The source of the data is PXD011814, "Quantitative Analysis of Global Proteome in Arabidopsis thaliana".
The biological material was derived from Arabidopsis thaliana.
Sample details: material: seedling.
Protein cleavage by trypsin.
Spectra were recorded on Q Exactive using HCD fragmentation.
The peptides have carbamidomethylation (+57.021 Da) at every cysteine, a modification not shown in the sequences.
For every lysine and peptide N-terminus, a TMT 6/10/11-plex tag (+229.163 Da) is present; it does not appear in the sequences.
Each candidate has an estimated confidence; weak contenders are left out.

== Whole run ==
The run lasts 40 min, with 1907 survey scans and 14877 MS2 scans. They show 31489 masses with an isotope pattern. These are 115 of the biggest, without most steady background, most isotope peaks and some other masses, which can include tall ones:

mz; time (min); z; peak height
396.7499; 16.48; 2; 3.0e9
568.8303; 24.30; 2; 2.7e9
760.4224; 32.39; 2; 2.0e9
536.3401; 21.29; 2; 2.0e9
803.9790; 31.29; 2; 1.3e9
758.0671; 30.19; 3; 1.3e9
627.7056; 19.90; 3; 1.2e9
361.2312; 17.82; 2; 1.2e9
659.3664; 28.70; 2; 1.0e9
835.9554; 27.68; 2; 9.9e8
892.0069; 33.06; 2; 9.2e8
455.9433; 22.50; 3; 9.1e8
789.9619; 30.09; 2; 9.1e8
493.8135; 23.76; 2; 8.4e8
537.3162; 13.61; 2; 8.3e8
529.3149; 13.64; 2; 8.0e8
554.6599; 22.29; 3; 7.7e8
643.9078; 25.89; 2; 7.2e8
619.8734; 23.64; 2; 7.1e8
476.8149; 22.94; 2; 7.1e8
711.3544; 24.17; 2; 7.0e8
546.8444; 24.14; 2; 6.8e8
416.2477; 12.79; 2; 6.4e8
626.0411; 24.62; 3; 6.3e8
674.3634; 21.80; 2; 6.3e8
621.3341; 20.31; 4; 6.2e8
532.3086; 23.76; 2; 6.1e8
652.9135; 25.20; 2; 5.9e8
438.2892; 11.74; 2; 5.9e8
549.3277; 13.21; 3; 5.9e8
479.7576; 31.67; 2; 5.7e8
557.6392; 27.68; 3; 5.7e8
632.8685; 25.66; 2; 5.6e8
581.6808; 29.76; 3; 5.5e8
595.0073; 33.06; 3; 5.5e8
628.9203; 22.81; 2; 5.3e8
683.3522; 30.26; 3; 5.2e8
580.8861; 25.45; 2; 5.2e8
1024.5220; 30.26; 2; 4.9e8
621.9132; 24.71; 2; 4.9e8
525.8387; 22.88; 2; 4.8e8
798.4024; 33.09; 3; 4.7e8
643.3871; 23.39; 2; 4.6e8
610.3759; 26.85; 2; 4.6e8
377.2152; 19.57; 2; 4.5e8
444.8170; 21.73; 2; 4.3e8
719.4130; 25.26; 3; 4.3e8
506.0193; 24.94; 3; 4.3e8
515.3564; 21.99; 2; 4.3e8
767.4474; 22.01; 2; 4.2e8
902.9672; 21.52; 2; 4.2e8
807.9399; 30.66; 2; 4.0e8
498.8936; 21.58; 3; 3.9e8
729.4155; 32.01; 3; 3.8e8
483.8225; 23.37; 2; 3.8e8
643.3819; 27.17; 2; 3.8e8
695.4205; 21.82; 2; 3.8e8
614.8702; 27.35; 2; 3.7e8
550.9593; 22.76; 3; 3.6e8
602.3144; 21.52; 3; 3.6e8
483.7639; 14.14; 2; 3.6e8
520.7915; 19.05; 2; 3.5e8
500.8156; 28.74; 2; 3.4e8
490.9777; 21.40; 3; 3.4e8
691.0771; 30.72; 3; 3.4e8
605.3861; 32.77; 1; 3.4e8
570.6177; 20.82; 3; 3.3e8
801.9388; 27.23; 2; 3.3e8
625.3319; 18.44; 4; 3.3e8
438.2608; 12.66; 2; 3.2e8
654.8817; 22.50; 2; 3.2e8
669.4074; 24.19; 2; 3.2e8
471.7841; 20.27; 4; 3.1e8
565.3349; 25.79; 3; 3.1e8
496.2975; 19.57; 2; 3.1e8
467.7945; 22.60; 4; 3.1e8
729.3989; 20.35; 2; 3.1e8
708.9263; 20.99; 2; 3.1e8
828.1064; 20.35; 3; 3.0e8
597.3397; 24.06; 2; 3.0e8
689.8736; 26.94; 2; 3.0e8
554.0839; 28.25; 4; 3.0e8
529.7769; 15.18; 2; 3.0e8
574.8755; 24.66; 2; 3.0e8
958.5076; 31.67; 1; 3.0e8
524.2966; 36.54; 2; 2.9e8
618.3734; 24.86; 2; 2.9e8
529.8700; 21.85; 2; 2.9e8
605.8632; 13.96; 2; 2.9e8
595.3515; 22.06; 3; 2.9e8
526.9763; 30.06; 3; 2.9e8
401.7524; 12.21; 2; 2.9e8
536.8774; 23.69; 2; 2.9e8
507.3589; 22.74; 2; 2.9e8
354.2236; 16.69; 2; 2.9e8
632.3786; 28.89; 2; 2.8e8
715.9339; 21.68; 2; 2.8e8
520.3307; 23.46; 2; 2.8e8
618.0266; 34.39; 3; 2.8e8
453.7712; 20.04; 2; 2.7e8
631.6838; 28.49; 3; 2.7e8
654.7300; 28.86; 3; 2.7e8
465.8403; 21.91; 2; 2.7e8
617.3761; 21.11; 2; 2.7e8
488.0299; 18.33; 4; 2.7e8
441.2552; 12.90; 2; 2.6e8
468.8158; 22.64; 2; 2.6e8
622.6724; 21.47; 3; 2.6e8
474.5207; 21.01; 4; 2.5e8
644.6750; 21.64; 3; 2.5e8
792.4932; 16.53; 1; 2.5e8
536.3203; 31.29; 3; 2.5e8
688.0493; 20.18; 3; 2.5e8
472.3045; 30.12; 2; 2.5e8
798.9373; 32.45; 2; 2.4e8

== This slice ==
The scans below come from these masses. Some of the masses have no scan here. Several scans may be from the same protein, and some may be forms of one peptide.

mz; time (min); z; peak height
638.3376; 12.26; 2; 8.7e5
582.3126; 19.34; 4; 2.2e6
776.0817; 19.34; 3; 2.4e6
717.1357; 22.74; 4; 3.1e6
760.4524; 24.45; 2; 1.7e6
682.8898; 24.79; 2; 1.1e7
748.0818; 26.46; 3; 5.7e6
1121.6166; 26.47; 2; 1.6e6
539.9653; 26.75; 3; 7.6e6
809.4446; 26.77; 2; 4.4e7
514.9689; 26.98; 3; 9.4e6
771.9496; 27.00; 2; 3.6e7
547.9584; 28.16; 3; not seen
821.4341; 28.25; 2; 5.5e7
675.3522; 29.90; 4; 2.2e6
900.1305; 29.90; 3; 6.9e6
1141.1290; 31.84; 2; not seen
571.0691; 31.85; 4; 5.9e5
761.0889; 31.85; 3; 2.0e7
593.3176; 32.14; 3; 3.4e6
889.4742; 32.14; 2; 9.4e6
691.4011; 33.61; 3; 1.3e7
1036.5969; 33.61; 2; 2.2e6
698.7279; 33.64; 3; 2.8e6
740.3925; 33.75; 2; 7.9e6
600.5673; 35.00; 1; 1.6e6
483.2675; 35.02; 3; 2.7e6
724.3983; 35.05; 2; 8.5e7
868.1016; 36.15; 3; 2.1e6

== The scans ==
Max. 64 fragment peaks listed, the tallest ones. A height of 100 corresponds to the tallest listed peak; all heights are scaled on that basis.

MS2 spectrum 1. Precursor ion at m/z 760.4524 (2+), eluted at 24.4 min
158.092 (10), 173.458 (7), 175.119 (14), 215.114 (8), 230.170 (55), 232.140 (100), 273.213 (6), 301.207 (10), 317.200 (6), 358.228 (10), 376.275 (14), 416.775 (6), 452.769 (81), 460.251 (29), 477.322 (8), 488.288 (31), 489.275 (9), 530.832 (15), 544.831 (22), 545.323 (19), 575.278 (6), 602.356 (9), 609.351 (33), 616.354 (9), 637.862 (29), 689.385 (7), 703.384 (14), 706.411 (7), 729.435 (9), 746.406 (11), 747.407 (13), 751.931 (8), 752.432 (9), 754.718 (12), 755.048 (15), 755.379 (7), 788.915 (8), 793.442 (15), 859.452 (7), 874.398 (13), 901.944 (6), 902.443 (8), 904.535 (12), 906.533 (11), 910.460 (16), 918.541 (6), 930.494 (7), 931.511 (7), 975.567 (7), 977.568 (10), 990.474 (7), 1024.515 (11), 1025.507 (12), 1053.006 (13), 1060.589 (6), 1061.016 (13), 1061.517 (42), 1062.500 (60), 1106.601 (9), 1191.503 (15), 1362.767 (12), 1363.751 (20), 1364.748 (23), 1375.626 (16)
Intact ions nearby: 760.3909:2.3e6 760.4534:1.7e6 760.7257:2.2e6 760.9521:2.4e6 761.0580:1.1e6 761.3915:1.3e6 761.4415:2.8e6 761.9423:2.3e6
Assignments: intact tag at 230.170, y1 at 376.275, b1 at 358.228, b3 at 602.356, prec-NH3²⁺+i at 752.432, prec-NH3²⁺ at 751.931, y2 at 477.322, b5 at 859.452, b6 at 930.494, y6 at 918.541
Rank 1: QMIQEAITK - 0.90
Protein: Mitochondrial import receptor subunit TOM20-3 (TOM20-3, P82874)

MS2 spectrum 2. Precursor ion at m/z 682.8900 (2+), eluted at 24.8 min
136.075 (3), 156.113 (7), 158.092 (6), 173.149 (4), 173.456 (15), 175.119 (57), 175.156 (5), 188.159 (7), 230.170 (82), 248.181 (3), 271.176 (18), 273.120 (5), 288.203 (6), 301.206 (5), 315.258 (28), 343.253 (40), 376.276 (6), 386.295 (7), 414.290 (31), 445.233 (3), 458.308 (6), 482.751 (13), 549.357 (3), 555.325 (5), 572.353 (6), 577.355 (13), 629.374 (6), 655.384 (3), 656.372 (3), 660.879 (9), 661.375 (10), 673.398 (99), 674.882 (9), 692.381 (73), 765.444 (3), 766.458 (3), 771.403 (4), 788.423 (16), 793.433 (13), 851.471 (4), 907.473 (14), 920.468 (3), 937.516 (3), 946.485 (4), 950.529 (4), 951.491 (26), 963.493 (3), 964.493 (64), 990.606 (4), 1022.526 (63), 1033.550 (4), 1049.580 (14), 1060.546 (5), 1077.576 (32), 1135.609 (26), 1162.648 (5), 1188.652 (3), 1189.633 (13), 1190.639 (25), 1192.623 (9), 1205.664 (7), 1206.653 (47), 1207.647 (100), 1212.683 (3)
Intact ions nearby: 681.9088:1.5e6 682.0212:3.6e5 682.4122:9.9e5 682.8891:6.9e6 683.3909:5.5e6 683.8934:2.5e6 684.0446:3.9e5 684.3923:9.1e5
Assignments: y6 at 673.398, intact tag at 230.170, b4 at 692.381, b7 at 964.493, y9 at 1022.526, y1 at 175.119, b1 at 343.253, b8 at 1077.576, b2 at 414.290, a1 at 315.258, y8 at 951.491, y2-NH3 at 271.176, y7 at 788.423, a8 at 1049.580, b6 at 907.473, b5 at 793.433, b3 at 577.355, a2 at 386.295, y4 at 458.308, y2 at 288.203, y1-NH3 at 158.092, y5 at 572.353, int(TNG) at 273.120, y5-NH3 at 555.325, b8-NH3 at 1060.546, y7-NH3 at 771.403, b7-H2O at 946.485, a3 at 549.357, Imm-Y at 136.075, y6-H2O at 655.384, y6-NH3 at 656.372
Rank 1: LAYDTNGIIR - 0.99
Protein: transaldolase (At1g12230, F4IC59)

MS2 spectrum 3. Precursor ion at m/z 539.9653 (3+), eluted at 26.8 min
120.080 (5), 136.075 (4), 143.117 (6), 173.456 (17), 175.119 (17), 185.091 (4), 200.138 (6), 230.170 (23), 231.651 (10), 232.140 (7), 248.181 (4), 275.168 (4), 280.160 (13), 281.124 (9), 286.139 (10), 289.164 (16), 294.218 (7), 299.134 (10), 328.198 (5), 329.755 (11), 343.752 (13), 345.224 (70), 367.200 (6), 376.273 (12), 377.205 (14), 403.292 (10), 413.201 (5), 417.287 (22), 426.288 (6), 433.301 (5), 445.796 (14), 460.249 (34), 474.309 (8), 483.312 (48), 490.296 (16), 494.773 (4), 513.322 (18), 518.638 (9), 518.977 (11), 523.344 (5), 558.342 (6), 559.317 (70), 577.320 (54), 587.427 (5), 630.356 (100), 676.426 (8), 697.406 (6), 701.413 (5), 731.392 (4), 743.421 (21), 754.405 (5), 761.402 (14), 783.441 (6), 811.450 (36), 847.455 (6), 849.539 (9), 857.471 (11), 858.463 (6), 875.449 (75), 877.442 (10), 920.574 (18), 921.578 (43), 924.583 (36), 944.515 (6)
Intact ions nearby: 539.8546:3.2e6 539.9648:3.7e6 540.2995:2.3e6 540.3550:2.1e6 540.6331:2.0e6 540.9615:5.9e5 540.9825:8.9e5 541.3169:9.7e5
Assignments: y6 at 630.356, b6 at 875.449, y3 at 345.224, y5 at 559.317, b3 at 577.320, b6-CH4SO at 811.450, y4 at 460.249, intact tag at 230.170, b3-CH4SO at 513.322, y1 at 175.119, b5 at 761.402, b1 at 377.205, y5²⁺ at 280.160, int(AVD) at 286.139, int(PSN) at 299.134, int(PSN-H2O) at 281.124, y2 at 232.140, b5-CH4SO at 697.406, y9 at 944.515, a6 at 847.455, b2-CH4SO at 426.288, y3-NH3 at 328.198, int(SP) at 185.091
Rank 1: M[Oxidation]ISPSNIAVDIGR - 0.99
Protein: Geranylgeranyl diphosphate reductase, chloroplastic (CHLP, Q9CA67)

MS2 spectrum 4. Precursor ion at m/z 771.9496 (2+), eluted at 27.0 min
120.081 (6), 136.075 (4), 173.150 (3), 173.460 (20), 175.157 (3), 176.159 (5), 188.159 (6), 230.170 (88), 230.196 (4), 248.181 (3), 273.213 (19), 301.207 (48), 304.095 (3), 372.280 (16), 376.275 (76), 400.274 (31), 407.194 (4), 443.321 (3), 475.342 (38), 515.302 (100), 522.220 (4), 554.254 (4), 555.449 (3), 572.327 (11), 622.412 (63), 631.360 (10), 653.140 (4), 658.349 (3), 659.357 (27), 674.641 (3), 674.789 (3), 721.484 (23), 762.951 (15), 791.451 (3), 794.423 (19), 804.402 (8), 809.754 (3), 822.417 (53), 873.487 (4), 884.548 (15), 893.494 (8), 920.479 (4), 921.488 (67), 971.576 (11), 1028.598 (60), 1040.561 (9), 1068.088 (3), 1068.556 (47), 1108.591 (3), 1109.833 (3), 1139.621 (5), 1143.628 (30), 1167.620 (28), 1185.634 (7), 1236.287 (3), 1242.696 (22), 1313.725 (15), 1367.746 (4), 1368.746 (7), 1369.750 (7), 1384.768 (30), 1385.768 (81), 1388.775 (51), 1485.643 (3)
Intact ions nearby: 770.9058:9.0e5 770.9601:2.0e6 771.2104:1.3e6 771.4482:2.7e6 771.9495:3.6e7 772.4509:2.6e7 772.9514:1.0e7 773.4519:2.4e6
Assignments: b3 at 515.302, intact tag at 230.170, y1 at 376.275, b7 at 921.488, y3 at 622.412, y7 at 1028.598, b6 at 822.417, b1 at 301.207, b8 at 1068.556, y2 at 475.342, b2 at 400.274, y8 at 1143.628, b9 at 1167.620, b5 at 659.357, y4 at 721.484, y9 at 1242.696, a1 at 273.213, a6 at 794.423, a2 at 372.280, y5 at 884.548, prec-H2O²⁺ at 762.951, b4 at 572.327, y6 at 971.576, a5 at 631.360, a8 at 1040.561, b6-H2O at 804.402, a7 at 893.494, Imm-F at 120.081, int(GSYV) at 407.194, Imm-Y at 136.075
Rank 1: AVDGSYVFVK - 0.99
Protein: Guanosine nucleotide diphosphate dissociation inhibitor 2 (GDI2, O24653)

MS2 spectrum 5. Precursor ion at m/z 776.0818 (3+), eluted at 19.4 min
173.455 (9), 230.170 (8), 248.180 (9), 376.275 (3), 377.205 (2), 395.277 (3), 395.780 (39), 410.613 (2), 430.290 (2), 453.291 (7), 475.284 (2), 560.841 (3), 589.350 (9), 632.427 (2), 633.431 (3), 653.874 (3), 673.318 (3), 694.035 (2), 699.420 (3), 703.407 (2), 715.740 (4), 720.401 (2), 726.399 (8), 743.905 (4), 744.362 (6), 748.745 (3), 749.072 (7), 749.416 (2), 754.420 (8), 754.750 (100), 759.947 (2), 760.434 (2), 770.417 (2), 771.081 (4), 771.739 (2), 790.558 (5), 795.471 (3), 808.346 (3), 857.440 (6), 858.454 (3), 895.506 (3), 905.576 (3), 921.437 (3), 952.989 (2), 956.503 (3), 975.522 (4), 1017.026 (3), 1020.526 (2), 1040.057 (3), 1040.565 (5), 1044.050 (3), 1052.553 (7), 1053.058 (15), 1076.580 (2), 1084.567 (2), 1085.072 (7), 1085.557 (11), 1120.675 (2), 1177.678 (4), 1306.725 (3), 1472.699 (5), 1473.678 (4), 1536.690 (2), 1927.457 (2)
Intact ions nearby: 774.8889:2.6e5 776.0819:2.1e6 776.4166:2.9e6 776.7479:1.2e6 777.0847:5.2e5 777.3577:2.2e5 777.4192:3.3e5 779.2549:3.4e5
Assignments: prec-CH4SO³⁺ at 754.750, y3²⁺ at 395.780, y7²⁺ at 589.350, intact tag at 230.170, y4²⁺ at 453.291, b6-CH4SO at 857.440, y3 at 790.558, y14²⁺ at 975.522, y7 at 1177.678, y4 at 905.576, b7-CH4SO at 956.503, y1 at 376.275, b4-CH4SO at 673.318, b5 at 808.346, b6 at 921.437, y11²⁺ at 795.471, y8²⁺ at 653.874, y8 at 1306.725, y13²⁺ at 895.506, y6²⁺ at 560.841, y10²⁺ at 759.947, y9²⁺ at 703.407, b12 at 1536.690, b1 at 377.205, prec-NH3³⁺ at 770.417, y6 at 1120.675
Rank 1: M[Oxidation]CAEAIVEGSQN[Deamidated]GKK - 0.99
Protein: Geranylgeranyl diphosphate reductase, chloroplastic (CHLP, Q9CA67)

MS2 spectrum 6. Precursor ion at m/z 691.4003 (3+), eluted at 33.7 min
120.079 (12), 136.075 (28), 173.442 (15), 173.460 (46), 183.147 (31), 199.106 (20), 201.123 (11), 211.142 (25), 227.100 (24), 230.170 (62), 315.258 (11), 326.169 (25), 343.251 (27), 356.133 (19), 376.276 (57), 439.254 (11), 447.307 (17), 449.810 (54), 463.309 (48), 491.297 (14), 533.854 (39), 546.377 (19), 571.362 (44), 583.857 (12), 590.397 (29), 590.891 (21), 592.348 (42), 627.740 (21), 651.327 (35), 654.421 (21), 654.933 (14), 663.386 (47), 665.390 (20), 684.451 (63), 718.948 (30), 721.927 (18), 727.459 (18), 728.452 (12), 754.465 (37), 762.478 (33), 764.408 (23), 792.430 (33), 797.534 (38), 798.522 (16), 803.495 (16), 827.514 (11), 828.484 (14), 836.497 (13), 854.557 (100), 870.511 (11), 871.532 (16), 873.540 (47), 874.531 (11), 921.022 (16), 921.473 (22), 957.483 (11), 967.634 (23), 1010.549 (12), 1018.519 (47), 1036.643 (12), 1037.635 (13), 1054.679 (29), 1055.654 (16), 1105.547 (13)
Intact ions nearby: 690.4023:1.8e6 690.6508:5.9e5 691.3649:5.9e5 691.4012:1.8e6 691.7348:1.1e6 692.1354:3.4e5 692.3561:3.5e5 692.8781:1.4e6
Assignments: b6 at 854.557, b4 at 684.451, intact tag at 230.170, y1 at 376.276, y2 at 463.309, y7 at 1018.519, y4 at 663.386, b3 at 571.362, y3 at 592.348, b5 at 797.534, y5 at 792.430, b8 at 1054.679, b7 at 967.634, y6 at 921.473, y8 at 1105.547, b8-H2O at 1036.643
Rank 1: VLEIIGISPEEAESK - 0.99
Protein: Aspartate--tRNA ligase, chloroplastic/mitochondrial (At4g33760, F4JJT9)

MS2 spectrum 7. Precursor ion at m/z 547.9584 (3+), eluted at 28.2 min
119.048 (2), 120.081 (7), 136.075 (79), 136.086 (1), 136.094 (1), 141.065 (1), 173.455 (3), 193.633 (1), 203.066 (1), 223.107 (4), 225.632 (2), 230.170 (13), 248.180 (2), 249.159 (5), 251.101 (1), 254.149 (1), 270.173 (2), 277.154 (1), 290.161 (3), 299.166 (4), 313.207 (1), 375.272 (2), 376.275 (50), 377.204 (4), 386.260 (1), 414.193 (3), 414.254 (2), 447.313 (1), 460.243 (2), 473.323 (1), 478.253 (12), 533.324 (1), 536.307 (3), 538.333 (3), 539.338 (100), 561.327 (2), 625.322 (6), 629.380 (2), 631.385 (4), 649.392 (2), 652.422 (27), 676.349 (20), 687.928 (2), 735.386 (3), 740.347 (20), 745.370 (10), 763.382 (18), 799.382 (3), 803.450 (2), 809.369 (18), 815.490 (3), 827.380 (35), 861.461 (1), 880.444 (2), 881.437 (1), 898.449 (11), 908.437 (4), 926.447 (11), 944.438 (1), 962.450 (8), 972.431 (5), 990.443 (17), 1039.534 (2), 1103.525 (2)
Assignments: y2 at 539.338, Imm-Y at 136.075, y1 at 376.275, b5 at 827.380, y3 at 652.422, b4-CH4SO at 676.349, b4 at 740.347, b5-CH4SO at 763.382, b5-H2O at 809.369, b6 at 990.443, intact tag at 230.170, b2 at 478.253, b6-CH4SO at 926.447, a6 at 962.450, Imm-F at 120.081, b3 at 625.322, int(YL-CO) at 249.159, b6-H2O at 972.431, b1 at 377.204, int(SY-CO) at 223.107, y4 at 815.490, a5 at 799.382, b2-CH4SO at 414.254, b7-CH4SO at 1039.534, b7 at 1103.525, y2²⁺ at 270.173, b2-H2O at 460.243, int(DS) at 203.066, int(YL) at 277.154, int(SY) at 251.101
Rank 1: M[Oxidation]TFDSYLYK - 0.99
Protein: Geranylgeranyl diphosphate reductase, chloroplastic (CHLP, Q9CA67)

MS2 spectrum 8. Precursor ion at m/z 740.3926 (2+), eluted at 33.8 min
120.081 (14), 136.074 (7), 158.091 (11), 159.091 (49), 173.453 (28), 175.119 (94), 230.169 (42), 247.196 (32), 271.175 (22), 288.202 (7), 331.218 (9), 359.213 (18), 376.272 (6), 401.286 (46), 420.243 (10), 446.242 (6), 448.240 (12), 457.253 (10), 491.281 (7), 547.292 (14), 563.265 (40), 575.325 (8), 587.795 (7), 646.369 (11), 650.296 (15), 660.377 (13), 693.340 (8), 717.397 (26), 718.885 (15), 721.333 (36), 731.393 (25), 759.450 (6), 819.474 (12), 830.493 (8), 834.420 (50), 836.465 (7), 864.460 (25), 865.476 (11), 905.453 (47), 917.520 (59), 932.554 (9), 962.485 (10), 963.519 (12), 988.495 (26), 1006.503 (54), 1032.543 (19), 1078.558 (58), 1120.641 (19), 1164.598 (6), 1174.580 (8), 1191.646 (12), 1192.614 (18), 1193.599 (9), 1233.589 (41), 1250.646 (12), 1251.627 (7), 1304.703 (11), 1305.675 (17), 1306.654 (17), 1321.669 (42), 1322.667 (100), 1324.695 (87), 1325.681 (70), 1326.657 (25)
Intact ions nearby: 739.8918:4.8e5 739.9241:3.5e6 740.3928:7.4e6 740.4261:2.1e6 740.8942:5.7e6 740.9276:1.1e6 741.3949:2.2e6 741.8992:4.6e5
Assignments: y1 at 175.119, y8 at 917.520, b7 at 1006.503, b5 at 834.420, Imm-W at 159.091, b6 at 905.453, intact tag at 230.169, b2 at 563.265, b4 at 721.333, b7-H2O at 988.495, prec-H2O²⁺ at 731.393, y2-NH3 at 271.175, y9 at 1032.543, b9 at 1305.675, b3 at 650.296, b1 at 448.240, y5 at 646.369, y1-NH3 at 158.091, y3-NH3 at 457.253, a1 at 420.243, y7 at 830.493, b8-H2O at 1174.580, y4 at 575.325, a4 at 693.340, y2 at 288.202, y6 at 759.450
Rank 1: W[Dioxidation]DSALATWLR - 0.90
Protein: Nucleoside diphosphate kinase II, chloroplastic (NDPK2, O64903)

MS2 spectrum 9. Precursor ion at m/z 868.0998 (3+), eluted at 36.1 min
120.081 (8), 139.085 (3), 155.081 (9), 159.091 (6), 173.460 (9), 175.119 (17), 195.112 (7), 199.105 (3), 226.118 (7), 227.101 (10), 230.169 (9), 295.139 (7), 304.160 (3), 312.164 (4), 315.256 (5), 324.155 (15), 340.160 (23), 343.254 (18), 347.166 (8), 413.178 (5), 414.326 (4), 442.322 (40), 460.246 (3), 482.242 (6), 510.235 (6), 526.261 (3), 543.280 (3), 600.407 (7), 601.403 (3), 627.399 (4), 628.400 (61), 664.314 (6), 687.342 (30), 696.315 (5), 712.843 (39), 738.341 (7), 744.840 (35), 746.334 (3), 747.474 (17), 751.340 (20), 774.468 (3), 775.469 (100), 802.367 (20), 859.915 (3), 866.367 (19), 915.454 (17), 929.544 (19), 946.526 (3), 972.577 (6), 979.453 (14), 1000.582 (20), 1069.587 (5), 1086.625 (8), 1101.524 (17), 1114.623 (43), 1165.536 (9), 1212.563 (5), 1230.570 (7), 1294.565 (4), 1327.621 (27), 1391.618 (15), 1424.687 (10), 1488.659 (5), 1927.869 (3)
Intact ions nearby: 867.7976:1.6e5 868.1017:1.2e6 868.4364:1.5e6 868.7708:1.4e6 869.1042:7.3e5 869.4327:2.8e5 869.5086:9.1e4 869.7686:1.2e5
Assignments: b4 at 775.469, b3 at 628.400, b8 at 1114.623, b2 at 442.322, y13-CH4SO²⁺ at 712.843, y13²⁺ at 744.840, y7-CH4SO at 687.342, y12-CH4SO at 1327.621, int(PGAN) at 340.160, b7 at 1000.582, y7 at 751.340, y8-CH4SO at 802.367, y8 at 866.367, b6 at 929.544, b1 at 343.254, y1 at 175.119, a4 at 747.474, y10-CH4SO at 1101.524, y9-CH4SO at 915.454, y12 at 1391.618, int(PPE) at 324.155, y9 at 979.453, y13-CH4SO at 1424.687, int(PE) at 227.101, intact tag at 230.169, y10 at 1165.536, int(PG) at 155.081, a8 at 1086.625, Imm-F at 120.081, y3 at 347.166, y5-H2O²⁺ at 295.139, int(PGA) at 226.118, y11-CH4SO at 1230.570, a3 at 600.407, int(PP) at 195.112, int(PPEWLD) at 738.341, int(PPEW) at 510.235, Imm-W at 159.091, y12-CH4SO²⁺ at 664.314, int(PEW) at 413.178, y12²⁺ at 696.315, a1 at 315.256, a2 at 414.326, y11 at 1294.565, int(PE-CO) at 199.105, y4 at 460.246
Rank 1: LVWFPGANPPEWLDGSM[Oxidation]IGDR - 0.99
Protein: Chlorophyll a-b binding protein CP29.3, chloroplastic (LHCB4.3, Q9S7W1)

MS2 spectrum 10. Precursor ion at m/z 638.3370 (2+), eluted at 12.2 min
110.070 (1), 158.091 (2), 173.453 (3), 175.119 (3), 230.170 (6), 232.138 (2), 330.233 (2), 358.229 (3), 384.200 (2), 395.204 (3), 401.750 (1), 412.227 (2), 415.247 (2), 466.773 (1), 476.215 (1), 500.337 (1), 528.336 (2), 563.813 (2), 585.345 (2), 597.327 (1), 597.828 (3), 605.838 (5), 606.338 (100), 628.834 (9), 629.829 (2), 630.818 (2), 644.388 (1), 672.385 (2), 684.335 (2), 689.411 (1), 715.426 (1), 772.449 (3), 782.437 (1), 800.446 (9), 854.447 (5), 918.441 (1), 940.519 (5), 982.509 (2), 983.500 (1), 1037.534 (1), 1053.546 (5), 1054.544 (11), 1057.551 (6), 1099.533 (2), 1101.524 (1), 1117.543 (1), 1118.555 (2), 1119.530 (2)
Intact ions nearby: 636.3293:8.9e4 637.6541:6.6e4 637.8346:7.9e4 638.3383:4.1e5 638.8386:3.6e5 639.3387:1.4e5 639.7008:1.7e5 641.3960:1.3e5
Assignments: prec-CH4SO²⁺ at 606.338, b6 at 800.446, intact tag at 230.170, y9-CH4SO at 854.447, a6 at 772.449, b1 at 358.229, y1 at 175.119, b5 at 672.385, prec-NH3²⁺ at 629.829, b3 at 528.336, a1 at 330.233, b4 at 585.345, y4-CH4SO at 412.227, b2 at 415.247, y2 at 232.138, y1-NH3 at 158.091, y7-CH4SO at 684.335, a5 at 644.388, a3 at 500.337, y9 at 918.441, b6-H2O at 782.437
Rank 1: QGLGSQPM[Oxidation]GR - 0.90
Protein: Mitochondrial import receptor subunit TOM20-3 (TOM20-3, P82874)

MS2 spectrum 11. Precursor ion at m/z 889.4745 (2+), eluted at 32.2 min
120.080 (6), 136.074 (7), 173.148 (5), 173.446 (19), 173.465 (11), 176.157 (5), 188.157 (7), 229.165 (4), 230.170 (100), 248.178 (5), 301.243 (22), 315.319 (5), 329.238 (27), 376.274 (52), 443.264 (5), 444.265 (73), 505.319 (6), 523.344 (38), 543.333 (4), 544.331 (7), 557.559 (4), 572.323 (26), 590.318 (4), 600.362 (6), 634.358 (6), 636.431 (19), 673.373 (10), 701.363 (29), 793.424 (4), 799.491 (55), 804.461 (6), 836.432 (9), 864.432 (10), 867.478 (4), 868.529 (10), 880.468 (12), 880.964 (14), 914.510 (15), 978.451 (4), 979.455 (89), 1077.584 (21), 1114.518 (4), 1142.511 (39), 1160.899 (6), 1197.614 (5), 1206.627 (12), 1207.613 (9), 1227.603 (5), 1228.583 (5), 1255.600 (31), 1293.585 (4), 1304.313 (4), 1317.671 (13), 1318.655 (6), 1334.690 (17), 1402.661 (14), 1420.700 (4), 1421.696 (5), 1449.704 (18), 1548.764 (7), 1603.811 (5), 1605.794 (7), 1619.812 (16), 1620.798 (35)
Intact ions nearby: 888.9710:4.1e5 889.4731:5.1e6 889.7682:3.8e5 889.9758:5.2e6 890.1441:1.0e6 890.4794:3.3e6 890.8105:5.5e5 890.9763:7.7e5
Assignments: intact tag at 230.170, b6 at 979.455, b2 at 444.265, y4 at 799.491, y1 at 376.274, b7 at 1142.511, y2 at 523.344, b8 at 1255.600, b4 at 701.363, b1 at 329.238, b3 at 572.323, a1 at 301.243, y6 at 1077.584, y3 at 636.431, y9 at 1449.704, y8 at 1334.690, y5 at 914.510, prec-NH3²⁺ at 880.964, b9 at 1402.661, y8-NH3 at 1317.671, prec-H2O²⁺ at 880.468, y7 at 1206.627, b5 at 864.432, a4 at 673.373, a5 at 836.432, Imm-Y at 136.074, a3 at 544.331, Imm-F at 120.080, a8 at 1227.603, a7 at 1114.518
Rank 1: VDQEYDYLFK - 0.99
Protein: Ras-related protein RABA2c (RABA2C, Q96283)

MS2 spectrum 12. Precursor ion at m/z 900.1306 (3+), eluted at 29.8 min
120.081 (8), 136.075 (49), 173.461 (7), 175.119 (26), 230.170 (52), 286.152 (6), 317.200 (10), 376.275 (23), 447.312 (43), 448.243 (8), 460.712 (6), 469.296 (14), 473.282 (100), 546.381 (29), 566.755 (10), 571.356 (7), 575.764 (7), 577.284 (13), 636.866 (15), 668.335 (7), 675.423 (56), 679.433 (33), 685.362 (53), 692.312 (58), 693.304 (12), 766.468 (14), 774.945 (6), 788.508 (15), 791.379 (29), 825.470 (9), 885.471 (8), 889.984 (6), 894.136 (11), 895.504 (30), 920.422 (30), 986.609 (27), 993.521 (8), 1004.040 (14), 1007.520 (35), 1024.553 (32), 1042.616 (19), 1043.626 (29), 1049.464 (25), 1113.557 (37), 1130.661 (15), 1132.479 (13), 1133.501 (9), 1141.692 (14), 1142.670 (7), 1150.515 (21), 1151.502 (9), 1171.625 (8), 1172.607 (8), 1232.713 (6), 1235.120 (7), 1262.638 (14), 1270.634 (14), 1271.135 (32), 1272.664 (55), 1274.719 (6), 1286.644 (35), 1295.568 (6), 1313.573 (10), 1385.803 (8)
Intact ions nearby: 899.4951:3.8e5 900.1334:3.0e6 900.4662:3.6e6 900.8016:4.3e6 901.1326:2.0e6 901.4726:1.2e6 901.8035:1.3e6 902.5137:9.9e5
Assignments: y4 at 473.282, b4 at 692.312, y6 at 685.362, intact tag at 230.170, Imm-Y at 136.075, b15²⁺ at 1113.557, b13²⁺ at 1007.520, b6 at 920.422, b5 at 791.379, y1 at 175.119, b7 at 1049.464, b8 at 1150.515, y7 at 1042.616, y9²⁺ at 636.866, y15²⁺ at 1004.040, y8 at 1141.692, b18²⁺ at 1262.638, b3 at 577.284, prec-H2O³⁺ at 894.136, b1 at 317.200, b9 at 1313.573, y12²⁺ at 825.470, y10 at 1385.803, b2 at 448.243, y6-NH3 at 668.335, b9-H2O at 1295.568, y13²⁺ at 889.984, y2-NH3 at 286.152, y11²⁺ at 774.945
Rank 1: SMEDVEETYIMVKPDGIQR - 0.99
Protein: Nucleoside diphosphate kinase II, chloroplastic (NDPK2, O64903)

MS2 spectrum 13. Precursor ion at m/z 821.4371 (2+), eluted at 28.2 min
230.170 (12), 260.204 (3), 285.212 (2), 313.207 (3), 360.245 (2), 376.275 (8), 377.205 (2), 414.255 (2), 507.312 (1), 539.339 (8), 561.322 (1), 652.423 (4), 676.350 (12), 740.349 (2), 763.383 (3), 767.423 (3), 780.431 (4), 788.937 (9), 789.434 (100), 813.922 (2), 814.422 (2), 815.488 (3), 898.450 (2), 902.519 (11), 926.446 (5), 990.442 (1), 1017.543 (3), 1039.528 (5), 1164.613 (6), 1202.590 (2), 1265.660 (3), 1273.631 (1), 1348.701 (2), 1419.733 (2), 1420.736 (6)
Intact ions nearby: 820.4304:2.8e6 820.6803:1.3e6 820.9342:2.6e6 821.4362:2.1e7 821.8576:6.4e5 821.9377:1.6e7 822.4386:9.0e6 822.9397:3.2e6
The same neutral mass as scan 7, at another charge and at about the same time. Shared peaks include scan 7's b1, b4, b6, y1, y2, y3 and y4.
Assignments: prec-CH4SO²⁺ at 789.434, intact tag at 230.170, b4-CH4SO at 676.350, y5 at 902.519, y2 at 539.339, y1 at 376.275, y7 at 1164.613, b7-CH4SO at 1039.528, b6-CH4SO at 926.446, y3 at 652.423, y8 at 1265.660, b5-CH4SO at 763.383, y6 at 1017.543, y4 at 815.488, b8-CH4SO at 1202.590, b1 at 377.205, b4 at 740.349, b2-CH4SO at 414.255, b3-CH4SO at 561.322, b6 at 990.442
Rank 1: M[Oxidation]TFDSYLYK - 0.90
Protein: Geranylgeranyl diphosphate reductase, chloroplastic (CHLP, Q9CA67)

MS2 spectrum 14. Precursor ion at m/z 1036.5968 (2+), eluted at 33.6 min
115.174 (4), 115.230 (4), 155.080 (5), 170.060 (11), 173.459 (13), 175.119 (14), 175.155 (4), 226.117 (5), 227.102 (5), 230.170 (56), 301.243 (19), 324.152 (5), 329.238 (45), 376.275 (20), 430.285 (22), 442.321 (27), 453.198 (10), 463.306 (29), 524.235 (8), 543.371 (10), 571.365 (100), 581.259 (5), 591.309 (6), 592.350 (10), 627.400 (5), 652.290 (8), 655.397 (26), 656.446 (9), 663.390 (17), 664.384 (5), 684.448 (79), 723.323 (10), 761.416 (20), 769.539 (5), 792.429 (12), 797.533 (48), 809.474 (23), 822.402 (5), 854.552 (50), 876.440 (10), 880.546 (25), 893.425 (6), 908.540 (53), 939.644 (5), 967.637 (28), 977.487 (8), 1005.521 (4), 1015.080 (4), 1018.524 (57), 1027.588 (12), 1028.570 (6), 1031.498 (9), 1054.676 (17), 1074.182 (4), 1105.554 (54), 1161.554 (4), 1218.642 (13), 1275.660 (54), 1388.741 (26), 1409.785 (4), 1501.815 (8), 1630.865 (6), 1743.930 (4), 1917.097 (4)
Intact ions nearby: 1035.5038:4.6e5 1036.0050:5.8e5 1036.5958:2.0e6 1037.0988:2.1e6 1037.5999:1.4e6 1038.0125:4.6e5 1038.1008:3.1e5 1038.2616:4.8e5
The same neutral mass as scan 6, in a different charge state and at about the same time. Shared peaks include that scan's b8, y1, y2, y3, y4, y5, y7 and y8.
Assignments: b3 at 571.365, b4 at 684.448, y7 at 1018.524, intact tag at 230.170, y8 at 1105.554, y10 at 1275.660, b6 at 854.552, b5 at 797.533, b1 at 329.238, y2 at 463.306, b7 at 967.637, b2 at 442.321, y11 at 1388.741, y1 at 376.275, a1 at 301.243, y4 at 663.390, b8 at 1054.676, y9 at 1218.642, y5 at 792.429, prec-H2O²⁺ at 1027.588, y3 at 592.350, a3 at 543.371, y12 at 1501.815, y13 at 1630.865, a5 at 769.539, a7 at 939.644, int(PE) at 227.102
Rank 1: VLEIIGISPEEAESK - 0.99
Protein: Aspartate--tRNA ligase, chloroplastic/mitochondrial (At4g33760, F4JJT9)

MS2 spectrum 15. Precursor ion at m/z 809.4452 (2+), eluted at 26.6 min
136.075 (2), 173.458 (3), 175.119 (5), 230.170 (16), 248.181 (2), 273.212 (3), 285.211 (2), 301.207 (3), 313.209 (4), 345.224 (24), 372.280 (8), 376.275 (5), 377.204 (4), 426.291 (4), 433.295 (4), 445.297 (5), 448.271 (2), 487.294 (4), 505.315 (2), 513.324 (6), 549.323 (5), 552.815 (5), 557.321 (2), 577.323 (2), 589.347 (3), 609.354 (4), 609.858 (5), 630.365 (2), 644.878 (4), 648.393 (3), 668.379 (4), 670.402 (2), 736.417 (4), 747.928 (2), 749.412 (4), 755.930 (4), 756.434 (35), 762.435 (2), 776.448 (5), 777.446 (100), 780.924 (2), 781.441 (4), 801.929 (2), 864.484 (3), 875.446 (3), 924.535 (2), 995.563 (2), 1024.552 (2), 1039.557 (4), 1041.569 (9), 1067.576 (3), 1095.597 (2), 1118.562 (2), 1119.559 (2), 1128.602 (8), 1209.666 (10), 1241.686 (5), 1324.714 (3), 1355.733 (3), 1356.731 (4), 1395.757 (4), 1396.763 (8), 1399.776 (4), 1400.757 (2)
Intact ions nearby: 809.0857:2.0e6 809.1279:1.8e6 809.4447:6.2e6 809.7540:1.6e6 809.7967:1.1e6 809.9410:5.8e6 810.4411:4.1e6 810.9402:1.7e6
Same neutral mass as scan 3, at another charge and at about the same time. The peaks in common include that scan's b1, b3, b6, y1 and y3.
Assignments: prec-CH4SO²⁺ at 777.446, y3 at 345.224, intact tag at 230.170, b10-CH4SO at 1209.666, y10 at 1041.569, y11 at 1128.602, b3-CH4SO at 513.324, y12 at 1241.686, a3 at 549.323, y1 at 175.119, b1 at 377.204, b2-CH4SO at 426.291, b6 at 875.446, b7-CH4SO at 924.535, y10-NH3 at 1024.552, b3 at 577.323
Rank 1: M[Oxidation]ISPSNIAVDIGR - 0.99
Protein: Geranylgeranyl diphosphate reductase, chloroplastic (CHLP, Q9CA67)

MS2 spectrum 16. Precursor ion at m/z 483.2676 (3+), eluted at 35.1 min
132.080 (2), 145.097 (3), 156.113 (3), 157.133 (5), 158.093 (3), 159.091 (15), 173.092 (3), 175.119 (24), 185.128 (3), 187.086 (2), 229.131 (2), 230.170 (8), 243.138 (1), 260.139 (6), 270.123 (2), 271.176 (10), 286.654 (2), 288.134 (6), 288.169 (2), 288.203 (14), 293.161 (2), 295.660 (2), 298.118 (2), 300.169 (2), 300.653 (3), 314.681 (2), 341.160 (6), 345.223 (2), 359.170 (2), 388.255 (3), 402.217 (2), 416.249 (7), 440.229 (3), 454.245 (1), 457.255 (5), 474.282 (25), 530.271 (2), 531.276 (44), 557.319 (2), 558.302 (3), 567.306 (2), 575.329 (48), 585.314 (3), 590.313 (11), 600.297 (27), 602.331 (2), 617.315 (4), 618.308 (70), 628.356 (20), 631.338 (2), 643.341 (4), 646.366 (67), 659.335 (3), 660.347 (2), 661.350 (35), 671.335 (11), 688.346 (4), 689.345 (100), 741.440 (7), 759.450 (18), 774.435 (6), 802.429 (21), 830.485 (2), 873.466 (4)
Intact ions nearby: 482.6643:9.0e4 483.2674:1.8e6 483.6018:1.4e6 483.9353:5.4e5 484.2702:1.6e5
Compared with scan 8, this peptide measures about 31.99 Da lighter. Recurring here: that scan's y1, y2, y4, y5, y6 and y7. Moved by the same mass: scan 8's b1 to 416.249, b2 to 531.276, b3 to 618.308, b4 to 689.345, b5 to 802.429.
Assignments: b4 at 689.345, b3 at 618.308, y5 at 646.366, y4 at 575.329, b2 at 531.276, a4 at 661.350, b3-H2O at 600.297, y3 at 474.282, y1 at 175.119, b5 at 802.429, y5-H2O at 628.356, y6 at 759.450, Imm-W at 159.091, y2 at 288.203, b4-H2O at 671.335, a3 at 590.313, y2-NH3 at 271.176, intact tag at 230.170, b1 at 416.249, y6-H2O at 741.440, int(TW) at 288.134, int(TW-CO) at 260.139, int(ATW-H2O) at 341.160, a5 at 774.435, y3-NH3 at 457.255, int(AL-CO) at 157.133, b6 at 873.466, int(AL) at 185.128, int(AT-CO) at 145.097, y1-NH3 at 158.093, a1 at 388.255, y4-NH3 at 558.302, int(AT) at 173.092, y5-H2O²⁺ at 314.681, y3-NH3²⁺ at 229.131, y4-H2O at 557.319, int(WL) at 300.169, int(ATW) at 359.170, y7 at 830.485, int(TW-H2O) at 270.123, y4²⁺ at 288.169
Rank 1: WDSALATWLR - 0.99
Protein: Nucleoside diphosphate kinase II, chloroplastic (NDPK2, O64903)

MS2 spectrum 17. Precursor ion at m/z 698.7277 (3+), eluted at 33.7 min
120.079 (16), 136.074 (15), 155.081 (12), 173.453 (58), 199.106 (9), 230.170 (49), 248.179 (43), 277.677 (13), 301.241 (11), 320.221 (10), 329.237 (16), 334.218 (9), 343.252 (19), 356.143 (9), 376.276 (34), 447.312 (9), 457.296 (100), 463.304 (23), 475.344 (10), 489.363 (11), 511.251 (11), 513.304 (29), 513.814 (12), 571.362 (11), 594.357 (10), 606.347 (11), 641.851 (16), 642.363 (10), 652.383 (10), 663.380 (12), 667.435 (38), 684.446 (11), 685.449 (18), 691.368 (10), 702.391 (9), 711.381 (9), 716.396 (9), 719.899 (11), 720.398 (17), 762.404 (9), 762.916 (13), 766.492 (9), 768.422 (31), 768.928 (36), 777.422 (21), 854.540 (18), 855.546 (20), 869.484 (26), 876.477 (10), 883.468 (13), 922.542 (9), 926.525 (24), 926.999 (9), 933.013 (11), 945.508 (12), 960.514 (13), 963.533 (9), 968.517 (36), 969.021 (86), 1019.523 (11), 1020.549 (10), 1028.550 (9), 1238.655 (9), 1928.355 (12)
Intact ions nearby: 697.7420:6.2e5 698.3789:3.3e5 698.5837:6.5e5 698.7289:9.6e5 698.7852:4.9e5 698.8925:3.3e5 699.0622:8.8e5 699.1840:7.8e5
Assignments: intact tag at 230.170, y1 at 376.276, b1 at 329.237, y14²⁺ at 883.468, a1 at 301.241, b4 at 684.446, b3 at 571.362, y8-NH3 at 1020.549, y2 at 447.312, y7 at 922.542, y12²⁺ at 762.404
Rank 1: VLELRGCDLSTSSAK - 0.45; alternatively VLEIIGISPEEAESK with a sodium ion in place of a proton (+21.982 Da); the site is not settled - 0.10
Different peptides fit this precursor.

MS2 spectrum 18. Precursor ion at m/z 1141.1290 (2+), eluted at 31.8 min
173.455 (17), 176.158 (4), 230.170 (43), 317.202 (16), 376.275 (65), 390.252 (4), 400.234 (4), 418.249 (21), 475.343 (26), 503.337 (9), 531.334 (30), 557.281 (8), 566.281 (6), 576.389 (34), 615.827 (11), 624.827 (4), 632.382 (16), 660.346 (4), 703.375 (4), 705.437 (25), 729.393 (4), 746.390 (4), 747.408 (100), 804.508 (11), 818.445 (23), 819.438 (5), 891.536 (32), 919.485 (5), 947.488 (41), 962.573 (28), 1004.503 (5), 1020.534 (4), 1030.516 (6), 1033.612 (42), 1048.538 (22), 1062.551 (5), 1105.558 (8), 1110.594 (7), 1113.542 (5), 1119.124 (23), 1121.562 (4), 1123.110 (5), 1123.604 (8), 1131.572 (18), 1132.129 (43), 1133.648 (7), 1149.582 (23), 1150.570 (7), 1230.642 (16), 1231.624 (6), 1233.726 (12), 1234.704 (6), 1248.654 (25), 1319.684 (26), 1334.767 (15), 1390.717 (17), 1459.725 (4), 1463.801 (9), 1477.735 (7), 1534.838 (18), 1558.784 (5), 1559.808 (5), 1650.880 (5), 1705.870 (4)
Assignments: b5 at 747.408, y1 at 376.275, intact tag at 230.170, prec-H2O²⁺ at 1132.129, y8 at 1033.612, b7 at 947.488, y3 at 576.389, y6 at 891.536, b3 at 531.334, y7 at 962.573, y2 at 475.343, b11 at 1319.684, b10 at 1248.654, y4 at 705.437, b9 at 1149.582, b6 at 818.445, b8 at 1048.538, b2 at 418.249, y13 at 1534.838, b9-H2O at 1131.572, b12 at 1390.717, b1 at 317.202, b4 at 632.382, b10-H2O at 1230.642, y11 at 1334.767, y10 at 1233.726, y5 at 804.508, y12 at 1463.801, a3 at 503.337, b13 at 1477.735, b8-H2O at 1030.516, b13-H2O at 1459.725, b15 at 1705.870, a2 at 390.252, b5-H2O at 729.393, a8 at 1020.534, b2-H2O at 400.234
Rank 1: STLTDAETTVAASVETVK - 0.99
Protein: Expressed protein (At2g30930, O80858)

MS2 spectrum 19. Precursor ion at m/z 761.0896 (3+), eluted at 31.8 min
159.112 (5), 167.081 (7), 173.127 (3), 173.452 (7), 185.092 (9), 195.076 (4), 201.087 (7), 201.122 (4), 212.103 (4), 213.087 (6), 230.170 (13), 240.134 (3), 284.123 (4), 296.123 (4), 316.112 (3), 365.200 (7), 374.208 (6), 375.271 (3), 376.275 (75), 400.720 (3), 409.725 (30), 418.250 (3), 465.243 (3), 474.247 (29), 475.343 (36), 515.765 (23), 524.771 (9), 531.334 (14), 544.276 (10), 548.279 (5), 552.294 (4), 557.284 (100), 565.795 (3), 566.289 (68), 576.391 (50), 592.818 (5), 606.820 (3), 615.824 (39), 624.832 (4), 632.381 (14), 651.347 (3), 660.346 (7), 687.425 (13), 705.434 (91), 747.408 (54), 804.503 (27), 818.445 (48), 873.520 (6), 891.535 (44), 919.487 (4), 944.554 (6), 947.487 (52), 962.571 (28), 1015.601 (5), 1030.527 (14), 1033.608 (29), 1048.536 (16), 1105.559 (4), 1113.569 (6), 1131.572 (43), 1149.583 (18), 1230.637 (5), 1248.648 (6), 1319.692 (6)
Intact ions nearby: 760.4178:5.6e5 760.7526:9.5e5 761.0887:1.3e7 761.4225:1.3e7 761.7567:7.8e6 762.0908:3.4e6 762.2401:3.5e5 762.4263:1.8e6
Same neutral mass as scan 18, at another charge and at about the same time. Recurring here: that scan's y1, y2, y3, y4, y5, y6, y7 and y8.
Assignments: y4 at 705.434, y1 at 376.275, b5 at 747.408, b7 at 947.487, y3 at 576.391, b6 at 818.445, y6 at 891.535, b9-H2O at 1131.572, y2 at 475.343, y8 at 1033.608, y7 at 962.571, y5 at 804.503, b9 at 1149.583, b8 at 1048.536, b8-H2O at 1030.527, b4 at 632.381, b3 at 531.334, y4-H2O at 687.425, intact tag at 230.170, int(AE) at 201.087, y7-H2O at 944.554, b10 at 1248.648, b11 at 1319.692, y6-H2O at 873.520, b10-H2O at 1230.637, y8-H2O at 1015.601, int(TV) at 201.122, a7 at 919.487, b2 at 418.250, int(DAE) at 316.112, int(TV-CO) at 173.127
Rank 1: STLTDAETTVAASVETVK - 0.99
Protein: Expressed protein (At2g30930, O80858)

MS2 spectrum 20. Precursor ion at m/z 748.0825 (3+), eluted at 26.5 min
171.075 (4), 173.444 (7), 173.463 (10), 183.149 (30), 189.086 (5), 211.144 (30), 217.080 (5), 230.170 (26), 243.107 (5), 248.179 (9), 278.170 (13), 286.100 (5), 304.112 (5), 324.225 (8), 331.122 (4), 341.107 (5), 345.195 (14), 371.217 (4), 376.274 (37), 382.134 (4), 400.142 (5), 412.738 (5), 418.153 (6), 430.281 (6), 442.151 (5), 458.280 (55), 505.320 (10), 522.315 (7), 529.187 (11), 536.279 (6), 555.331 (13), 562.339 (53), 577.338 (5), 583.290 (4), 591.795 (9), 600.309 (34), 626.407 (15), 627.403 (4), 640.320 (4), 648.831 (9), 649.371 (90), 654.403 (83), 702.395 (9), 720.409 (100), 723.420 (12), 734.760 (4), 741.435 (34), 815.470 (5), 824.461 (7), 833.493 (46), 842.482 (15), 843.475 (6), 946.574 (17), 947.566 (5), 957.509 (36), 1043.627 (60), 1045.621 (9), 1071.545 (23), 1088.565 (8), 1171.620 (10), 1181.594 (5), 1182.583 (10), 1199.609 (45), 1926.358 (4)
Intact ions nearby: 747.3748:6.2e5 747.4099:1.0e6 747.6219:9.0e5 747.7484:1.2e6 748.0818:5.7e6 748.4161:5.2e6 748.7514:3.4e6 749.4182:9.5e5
Assignments: y5 at 720.409, y4 at 649.371, b4 at 654.403, y8 at 1043.627, b2 at 458.280, y3 at 562.339, y6 at 833.493, b9 at 1199.609, y1 at 376.274, b7 at 957.509, b5 at 741.435, int(LP) at 211.144, int(LP-CO) at 183.149, intact tag at 230.170, b8 at 1071.545, y7 at 946.574, b6 at 842.482, a4 at 626.407, b1 at 345.195, b3 at 555.331, b5-H2O at 723.420, y2 at 505.320, b9-NH3 at 1182.583, a9 at 1171.620, y5-H2O at 702.395, int(PLL) at 324.225, b6-H2O at 824.461, y8²⁺ at 522.315, int(STDN) at 418.153, a2 at 430.281, y9-H2O²⁺ at 577.338, int(STD-H2O) at 286.100, int(NQ) at 243.107, b9-H2O at 1181.594, int(ST) at 189.086, int(STD) at 304.112, int(TD) at 217.080, int(ST-H2O) at 171.075, int(TDN) at 331.122
Rank 1: DLPVSTDNQPLLASGEK - 0.99
Protein: Expressed protein (At2g30930, O80858)

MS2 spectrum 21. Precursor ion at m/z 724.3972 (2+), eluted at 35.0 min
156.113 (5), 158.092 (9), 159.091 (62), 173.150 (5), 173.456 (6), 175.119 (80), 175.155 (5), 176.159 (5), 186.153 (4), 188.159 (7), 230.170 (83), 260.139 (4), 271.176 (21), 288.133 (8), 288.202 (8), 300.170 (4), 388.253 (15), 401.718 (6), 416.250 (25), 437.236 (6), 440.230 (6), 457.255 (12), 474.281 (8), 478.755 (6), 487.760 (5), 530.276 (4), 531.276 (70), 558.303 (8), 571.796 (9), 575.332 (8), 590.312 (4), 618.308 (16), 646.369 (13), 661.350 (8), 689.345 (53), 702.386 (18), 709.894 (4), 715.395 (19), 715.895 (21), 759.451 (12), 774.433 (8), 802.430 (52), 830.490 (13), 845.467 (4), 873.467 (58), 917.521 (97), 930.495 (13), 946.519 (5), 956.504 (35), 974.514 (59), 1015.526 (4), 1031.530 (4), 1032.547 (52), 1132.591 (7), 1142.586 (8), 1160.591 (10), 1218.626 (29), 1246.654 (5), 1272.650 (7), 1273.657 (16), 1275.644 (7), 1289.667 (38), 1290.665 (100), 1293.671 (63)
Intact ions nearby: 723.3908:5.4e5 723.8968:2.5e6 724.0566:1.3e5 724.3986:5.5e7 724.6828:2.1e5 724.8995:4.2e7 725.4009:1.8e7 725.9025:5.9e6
Same neutral mass as scan 16, in a different charge state and at about the same time. The peaks in common include that scan's b6, y1, y2, y3, y4, y5, y6 and y7.
Assignments: y8 at 917.521, intact tag at 230.170, y1 at 175.119, b2 at 531.276, Imm-W at 159.091, b7 at 974.514, b6 at 873.467, b4 at 689.345, y9 at 1032.547, b5 at 802.430, b7-H2O at 956.504, b1 at 416.250, y2-NH3 at 271.176, prec-H2O²⁺+i at 715.895, prec-H2O²⁺ at 715.395, b3 at 618.308, a1 at 388.253, y5 at 646.369, y7 at 830.490, y6 at 759.451, y3-NH3 at 457.255, b8 at 1160.591, y1-NH3 at 158.092, a4 at 661.350, a5 at 774.433, b8-H2O at 1142.586, y2 at 288.202, int(TW) at 288.133, y4 at 575.332, y3 at 474.281, y4-NH3 at 558.303, a8 at 1132.591, a7 at 946.519, int(WL) at 300.170, y9-NH3 at 1015.526, int(TW-CO) at 260.139, a3 at 590.312, a6 at 845.467
Rank 1: WDSALATWLR - 0.99
Protein: Nucleoside diphosphate kinase II, chloroplastic (NDPK2, O64903)

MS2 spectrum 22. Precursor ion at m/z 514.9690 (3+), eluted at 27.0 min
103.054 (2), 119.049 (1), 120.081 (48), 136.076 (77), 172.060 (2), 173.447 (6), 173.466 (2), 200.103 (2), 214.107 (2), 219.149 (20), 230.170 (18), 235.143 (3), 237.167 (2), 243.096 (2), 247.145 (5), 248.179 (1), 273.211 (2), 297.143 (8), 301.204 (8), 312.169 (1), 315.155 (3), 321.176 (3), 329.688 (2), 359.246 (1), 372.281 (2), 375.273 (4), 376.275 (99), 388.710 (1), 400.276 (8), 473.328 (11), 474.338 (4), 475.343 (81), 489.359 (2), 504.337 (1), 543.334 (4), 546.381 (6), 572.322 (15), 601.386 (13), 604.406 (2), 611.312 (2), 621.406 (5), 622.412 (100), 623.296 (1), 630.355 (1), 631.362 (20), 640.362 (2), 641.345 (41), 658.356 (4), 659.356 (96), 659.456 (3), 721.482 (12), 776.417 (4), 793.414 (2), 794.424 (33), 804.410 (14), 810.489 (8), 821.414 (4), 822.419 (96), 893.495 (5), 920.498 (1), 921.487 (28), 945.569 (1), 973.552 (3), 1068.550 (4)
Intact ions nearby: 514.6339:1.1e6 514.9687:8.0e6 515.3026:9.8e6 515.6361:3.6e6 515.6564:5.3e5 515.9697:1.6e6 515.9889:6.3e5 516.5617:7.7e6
The same neutral mass as scan 4, in a different charge state and at about the same time. Shared peaks include scan 4's b5, b6, b7, b8, y1, y2, y3 and y4.
Assignments: y3 at 622.412, y1 at 376.275, b5 at 659.356, b6 at 822.419, y2 at 475.343, Imm-Y at 136.076, Imm-F at 120.081, b5-H2O at 641.345, a6 at 794.424, b7 at 921.487, a5 at 631.362, int(VF-CO) at 219.149, intact tag at 230.170, b4 at 572.322, b6-H2O at 804.410, y4 at 721.482, b2 at 400.276, b1 at 301.204, a7 at 893.495, int(VF) at 247.145, b8 at 1068.550, a2 at 372.281, a1 at 273.211, y1-NH3 at 359.246
Rank 1: AVDGSYVFVK - 0.99
Protein: Guanosine nucleotide diphosphate dissociation inhibitor 2 (GDI2, O24653)

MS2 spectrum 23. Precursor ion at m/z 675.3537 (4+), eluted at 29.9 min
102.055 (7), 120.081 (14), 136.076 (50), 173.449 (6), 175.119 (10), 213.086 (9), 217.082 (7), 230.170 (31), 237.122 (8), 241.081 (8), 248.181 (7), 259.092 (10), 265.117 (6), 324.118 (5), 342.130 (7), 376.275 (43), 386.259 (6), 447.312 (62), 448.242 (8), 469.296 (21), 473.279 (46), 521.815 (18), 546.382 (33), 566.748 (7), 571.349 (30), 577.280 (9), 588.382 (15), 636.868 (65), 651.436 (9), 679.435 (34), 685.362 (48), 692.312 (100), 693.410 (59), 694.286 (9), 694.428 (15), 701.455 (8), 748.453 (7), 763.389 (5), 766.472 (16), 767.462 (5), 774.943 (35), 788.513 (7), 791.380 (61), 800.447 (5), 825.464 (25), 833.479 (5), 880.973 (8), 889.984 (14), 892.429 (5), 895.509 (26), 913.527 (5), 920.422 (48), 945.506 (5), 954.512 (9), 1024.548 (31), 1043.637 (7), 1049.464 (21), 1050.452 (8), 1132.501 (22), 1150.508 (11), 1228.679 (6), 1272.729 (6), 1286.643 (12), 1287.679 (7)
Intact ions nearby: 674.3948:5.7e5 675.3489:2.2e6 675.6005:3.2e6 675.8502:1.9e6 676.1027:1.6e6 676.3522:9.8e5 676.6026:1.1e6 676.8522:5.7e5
The same neutral mass as scan 12, in a different charge state and at about the same time. Recurring here: scan 12's b8, y1, y4, y6, y9²⁺, y11²⁺, y12²⁺ and y13²⁺.
Assignments: b4 at 692.312, y9²⁺ at 636.868, b5 at 791.380, y10²⁺ at 693.410, Imm-Y at 136.076, y6 at 685.362, b6 at 920.422, y4 at 473.279, y11²⁺ at 774.943, intact tag at 230.170, y8²⁺ at 571.349, y12²⁺ at 825.464, b8-H2O at 1132.501, b7 at 1049.464, y7²⁺ at 521.815, y13²⁺ at 889.984, b8 at 1150.508, int(EE) at 259.092, y1 at 175.119, b3 at 577.280, y14²⁺ at 954.512, int(PD) at 213.086, b2 at 448.242, int(TY-CO) at 237.122, int(IMVK) at 701.455, y13-H2O²⁺ at 880.973, int(EE-H2O) at 241.081, Imm-E at 102.055, int(TY) at 265.117, y9 at 1272.729, a5 at 763.389, a6 at 892.429, y14-H2O²⁺ at 945.506
Rank 1: SMEDVEETYIMVKPDGIQR - 0.99
Protein: Nucleoside diphosphate kinase II, chloroplastic (NDPK2, O64903)

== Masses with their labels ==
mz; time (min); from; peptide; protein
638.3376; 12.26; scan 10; QGLGSQPM[Oxidation]GR; TOM20-3
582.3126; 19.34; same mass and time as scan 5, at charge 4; M[Oxidation]CAEAIVEGSQN[Deamidated]GKK; CHLP
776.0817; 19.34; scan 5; M[Oxidation]CAEAIVEGSQN[Deamidated]GKK; CHLP
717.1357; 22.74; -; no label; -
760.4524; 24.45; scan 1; QMIQEAITK; TOM20-3
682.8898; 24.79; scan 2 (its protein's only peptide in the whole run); LAYDTNGIIR; transaldolase (F4IC59) (rests on one peptide)
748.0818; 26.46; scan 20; DLPVSTDNQPLLASGEK; Expressed protein (O80858)
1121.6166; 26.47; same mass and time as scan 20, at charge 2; DLPVSTDNQPLLASGEK; Expressed protein (O80858)
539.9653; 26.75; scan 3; M[Oxidation]ISPSNIAVDIGR; CHLP
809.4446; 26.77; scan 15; M[Oxidation]ISPSNIAVDIGR; CHLP
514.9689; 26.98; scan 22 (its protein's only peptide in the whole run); AVDGSYVFVK; GDI2 (rests on one peptide)
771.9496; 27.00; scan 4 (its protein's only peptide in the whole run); AVDGSYVFVK; GDI2 (rests on one peptide)
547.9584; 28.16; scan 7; M[Oxidation]TFDSYLYK; CHLP
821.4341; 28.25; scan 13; M[Oxidation]TFDSYLYK; CHLP
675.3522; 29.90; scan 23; SMEDVEETYIMVKPDGIQR; NDPK2
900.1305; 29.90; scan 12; SMEDVEETYIMVKPDGIQR; NDPK2
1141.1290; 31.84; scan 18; STLTDAETTVAASVETVK; Expressed protein (O80858)
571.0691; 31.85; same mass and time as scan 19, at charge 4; STLTDAETTVAASVETVK; Expressed protein (O80858)
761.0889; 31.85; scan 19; STLTDAETTVAASVETVK; Expressed protein (O80858)
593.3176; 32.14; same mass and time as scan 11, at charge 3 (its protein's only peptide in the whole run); VDQEYDYLFK; RABA2C (rests on one peptide)
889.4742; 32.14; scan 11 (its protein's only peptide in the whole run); VDQEYDYLFK; RABA2C (rests on one peptide)
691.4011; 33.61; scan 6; VLEIIGISPEEAESK; At4g33760
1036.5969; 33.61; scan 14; VLEIIGISPEEAESK; At4g33760
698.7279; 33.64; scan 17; VLELRGCDLSTSSAK (only a guess); -
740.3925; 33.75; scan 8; W[Dioxidation]DSALATWLR; NDPK2
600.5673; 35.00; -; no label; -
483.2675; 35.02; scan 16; WDSALATWLR; NDPK2
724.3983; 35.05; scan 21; WDSALATWLR; NDPK2
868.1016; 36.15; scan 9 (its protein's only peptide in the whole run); LVWFPGANPPEWLDGSM[Oxidation]IGDR; LHCB4.3 (rests on one peptide)

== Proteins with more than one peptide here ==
- Scans 1 and 10: 2 peptides of Mitochondrial import receptor subunit TOM20-3 (TOM20-3, P82874). These scans cover residues 55-63 and 142-151 of its 202 residues.
- Scans 3, 5, 7, 13 and 15: 3 peptides of Geranylgeranyl diphosphate reductase, chloroplastic (CHLP, Q9CA67). These scans cover residues 122-134, 355-369 and 423-431 of its 467 residues.
- Scans 8, 12, 16, 21 and 23: 2 peptides of Nucleoside diphosphate kinase II, chloroplastic (NDPK2, O64903). These scans cover residues 79-97 and 221-230 of its 231 residues.
- Scans 18, 19 and 20: 2 peptides of Expressed protein (At2g30930, O80858). These scans cover residues 43-60 and 130-146 of its 164 residues.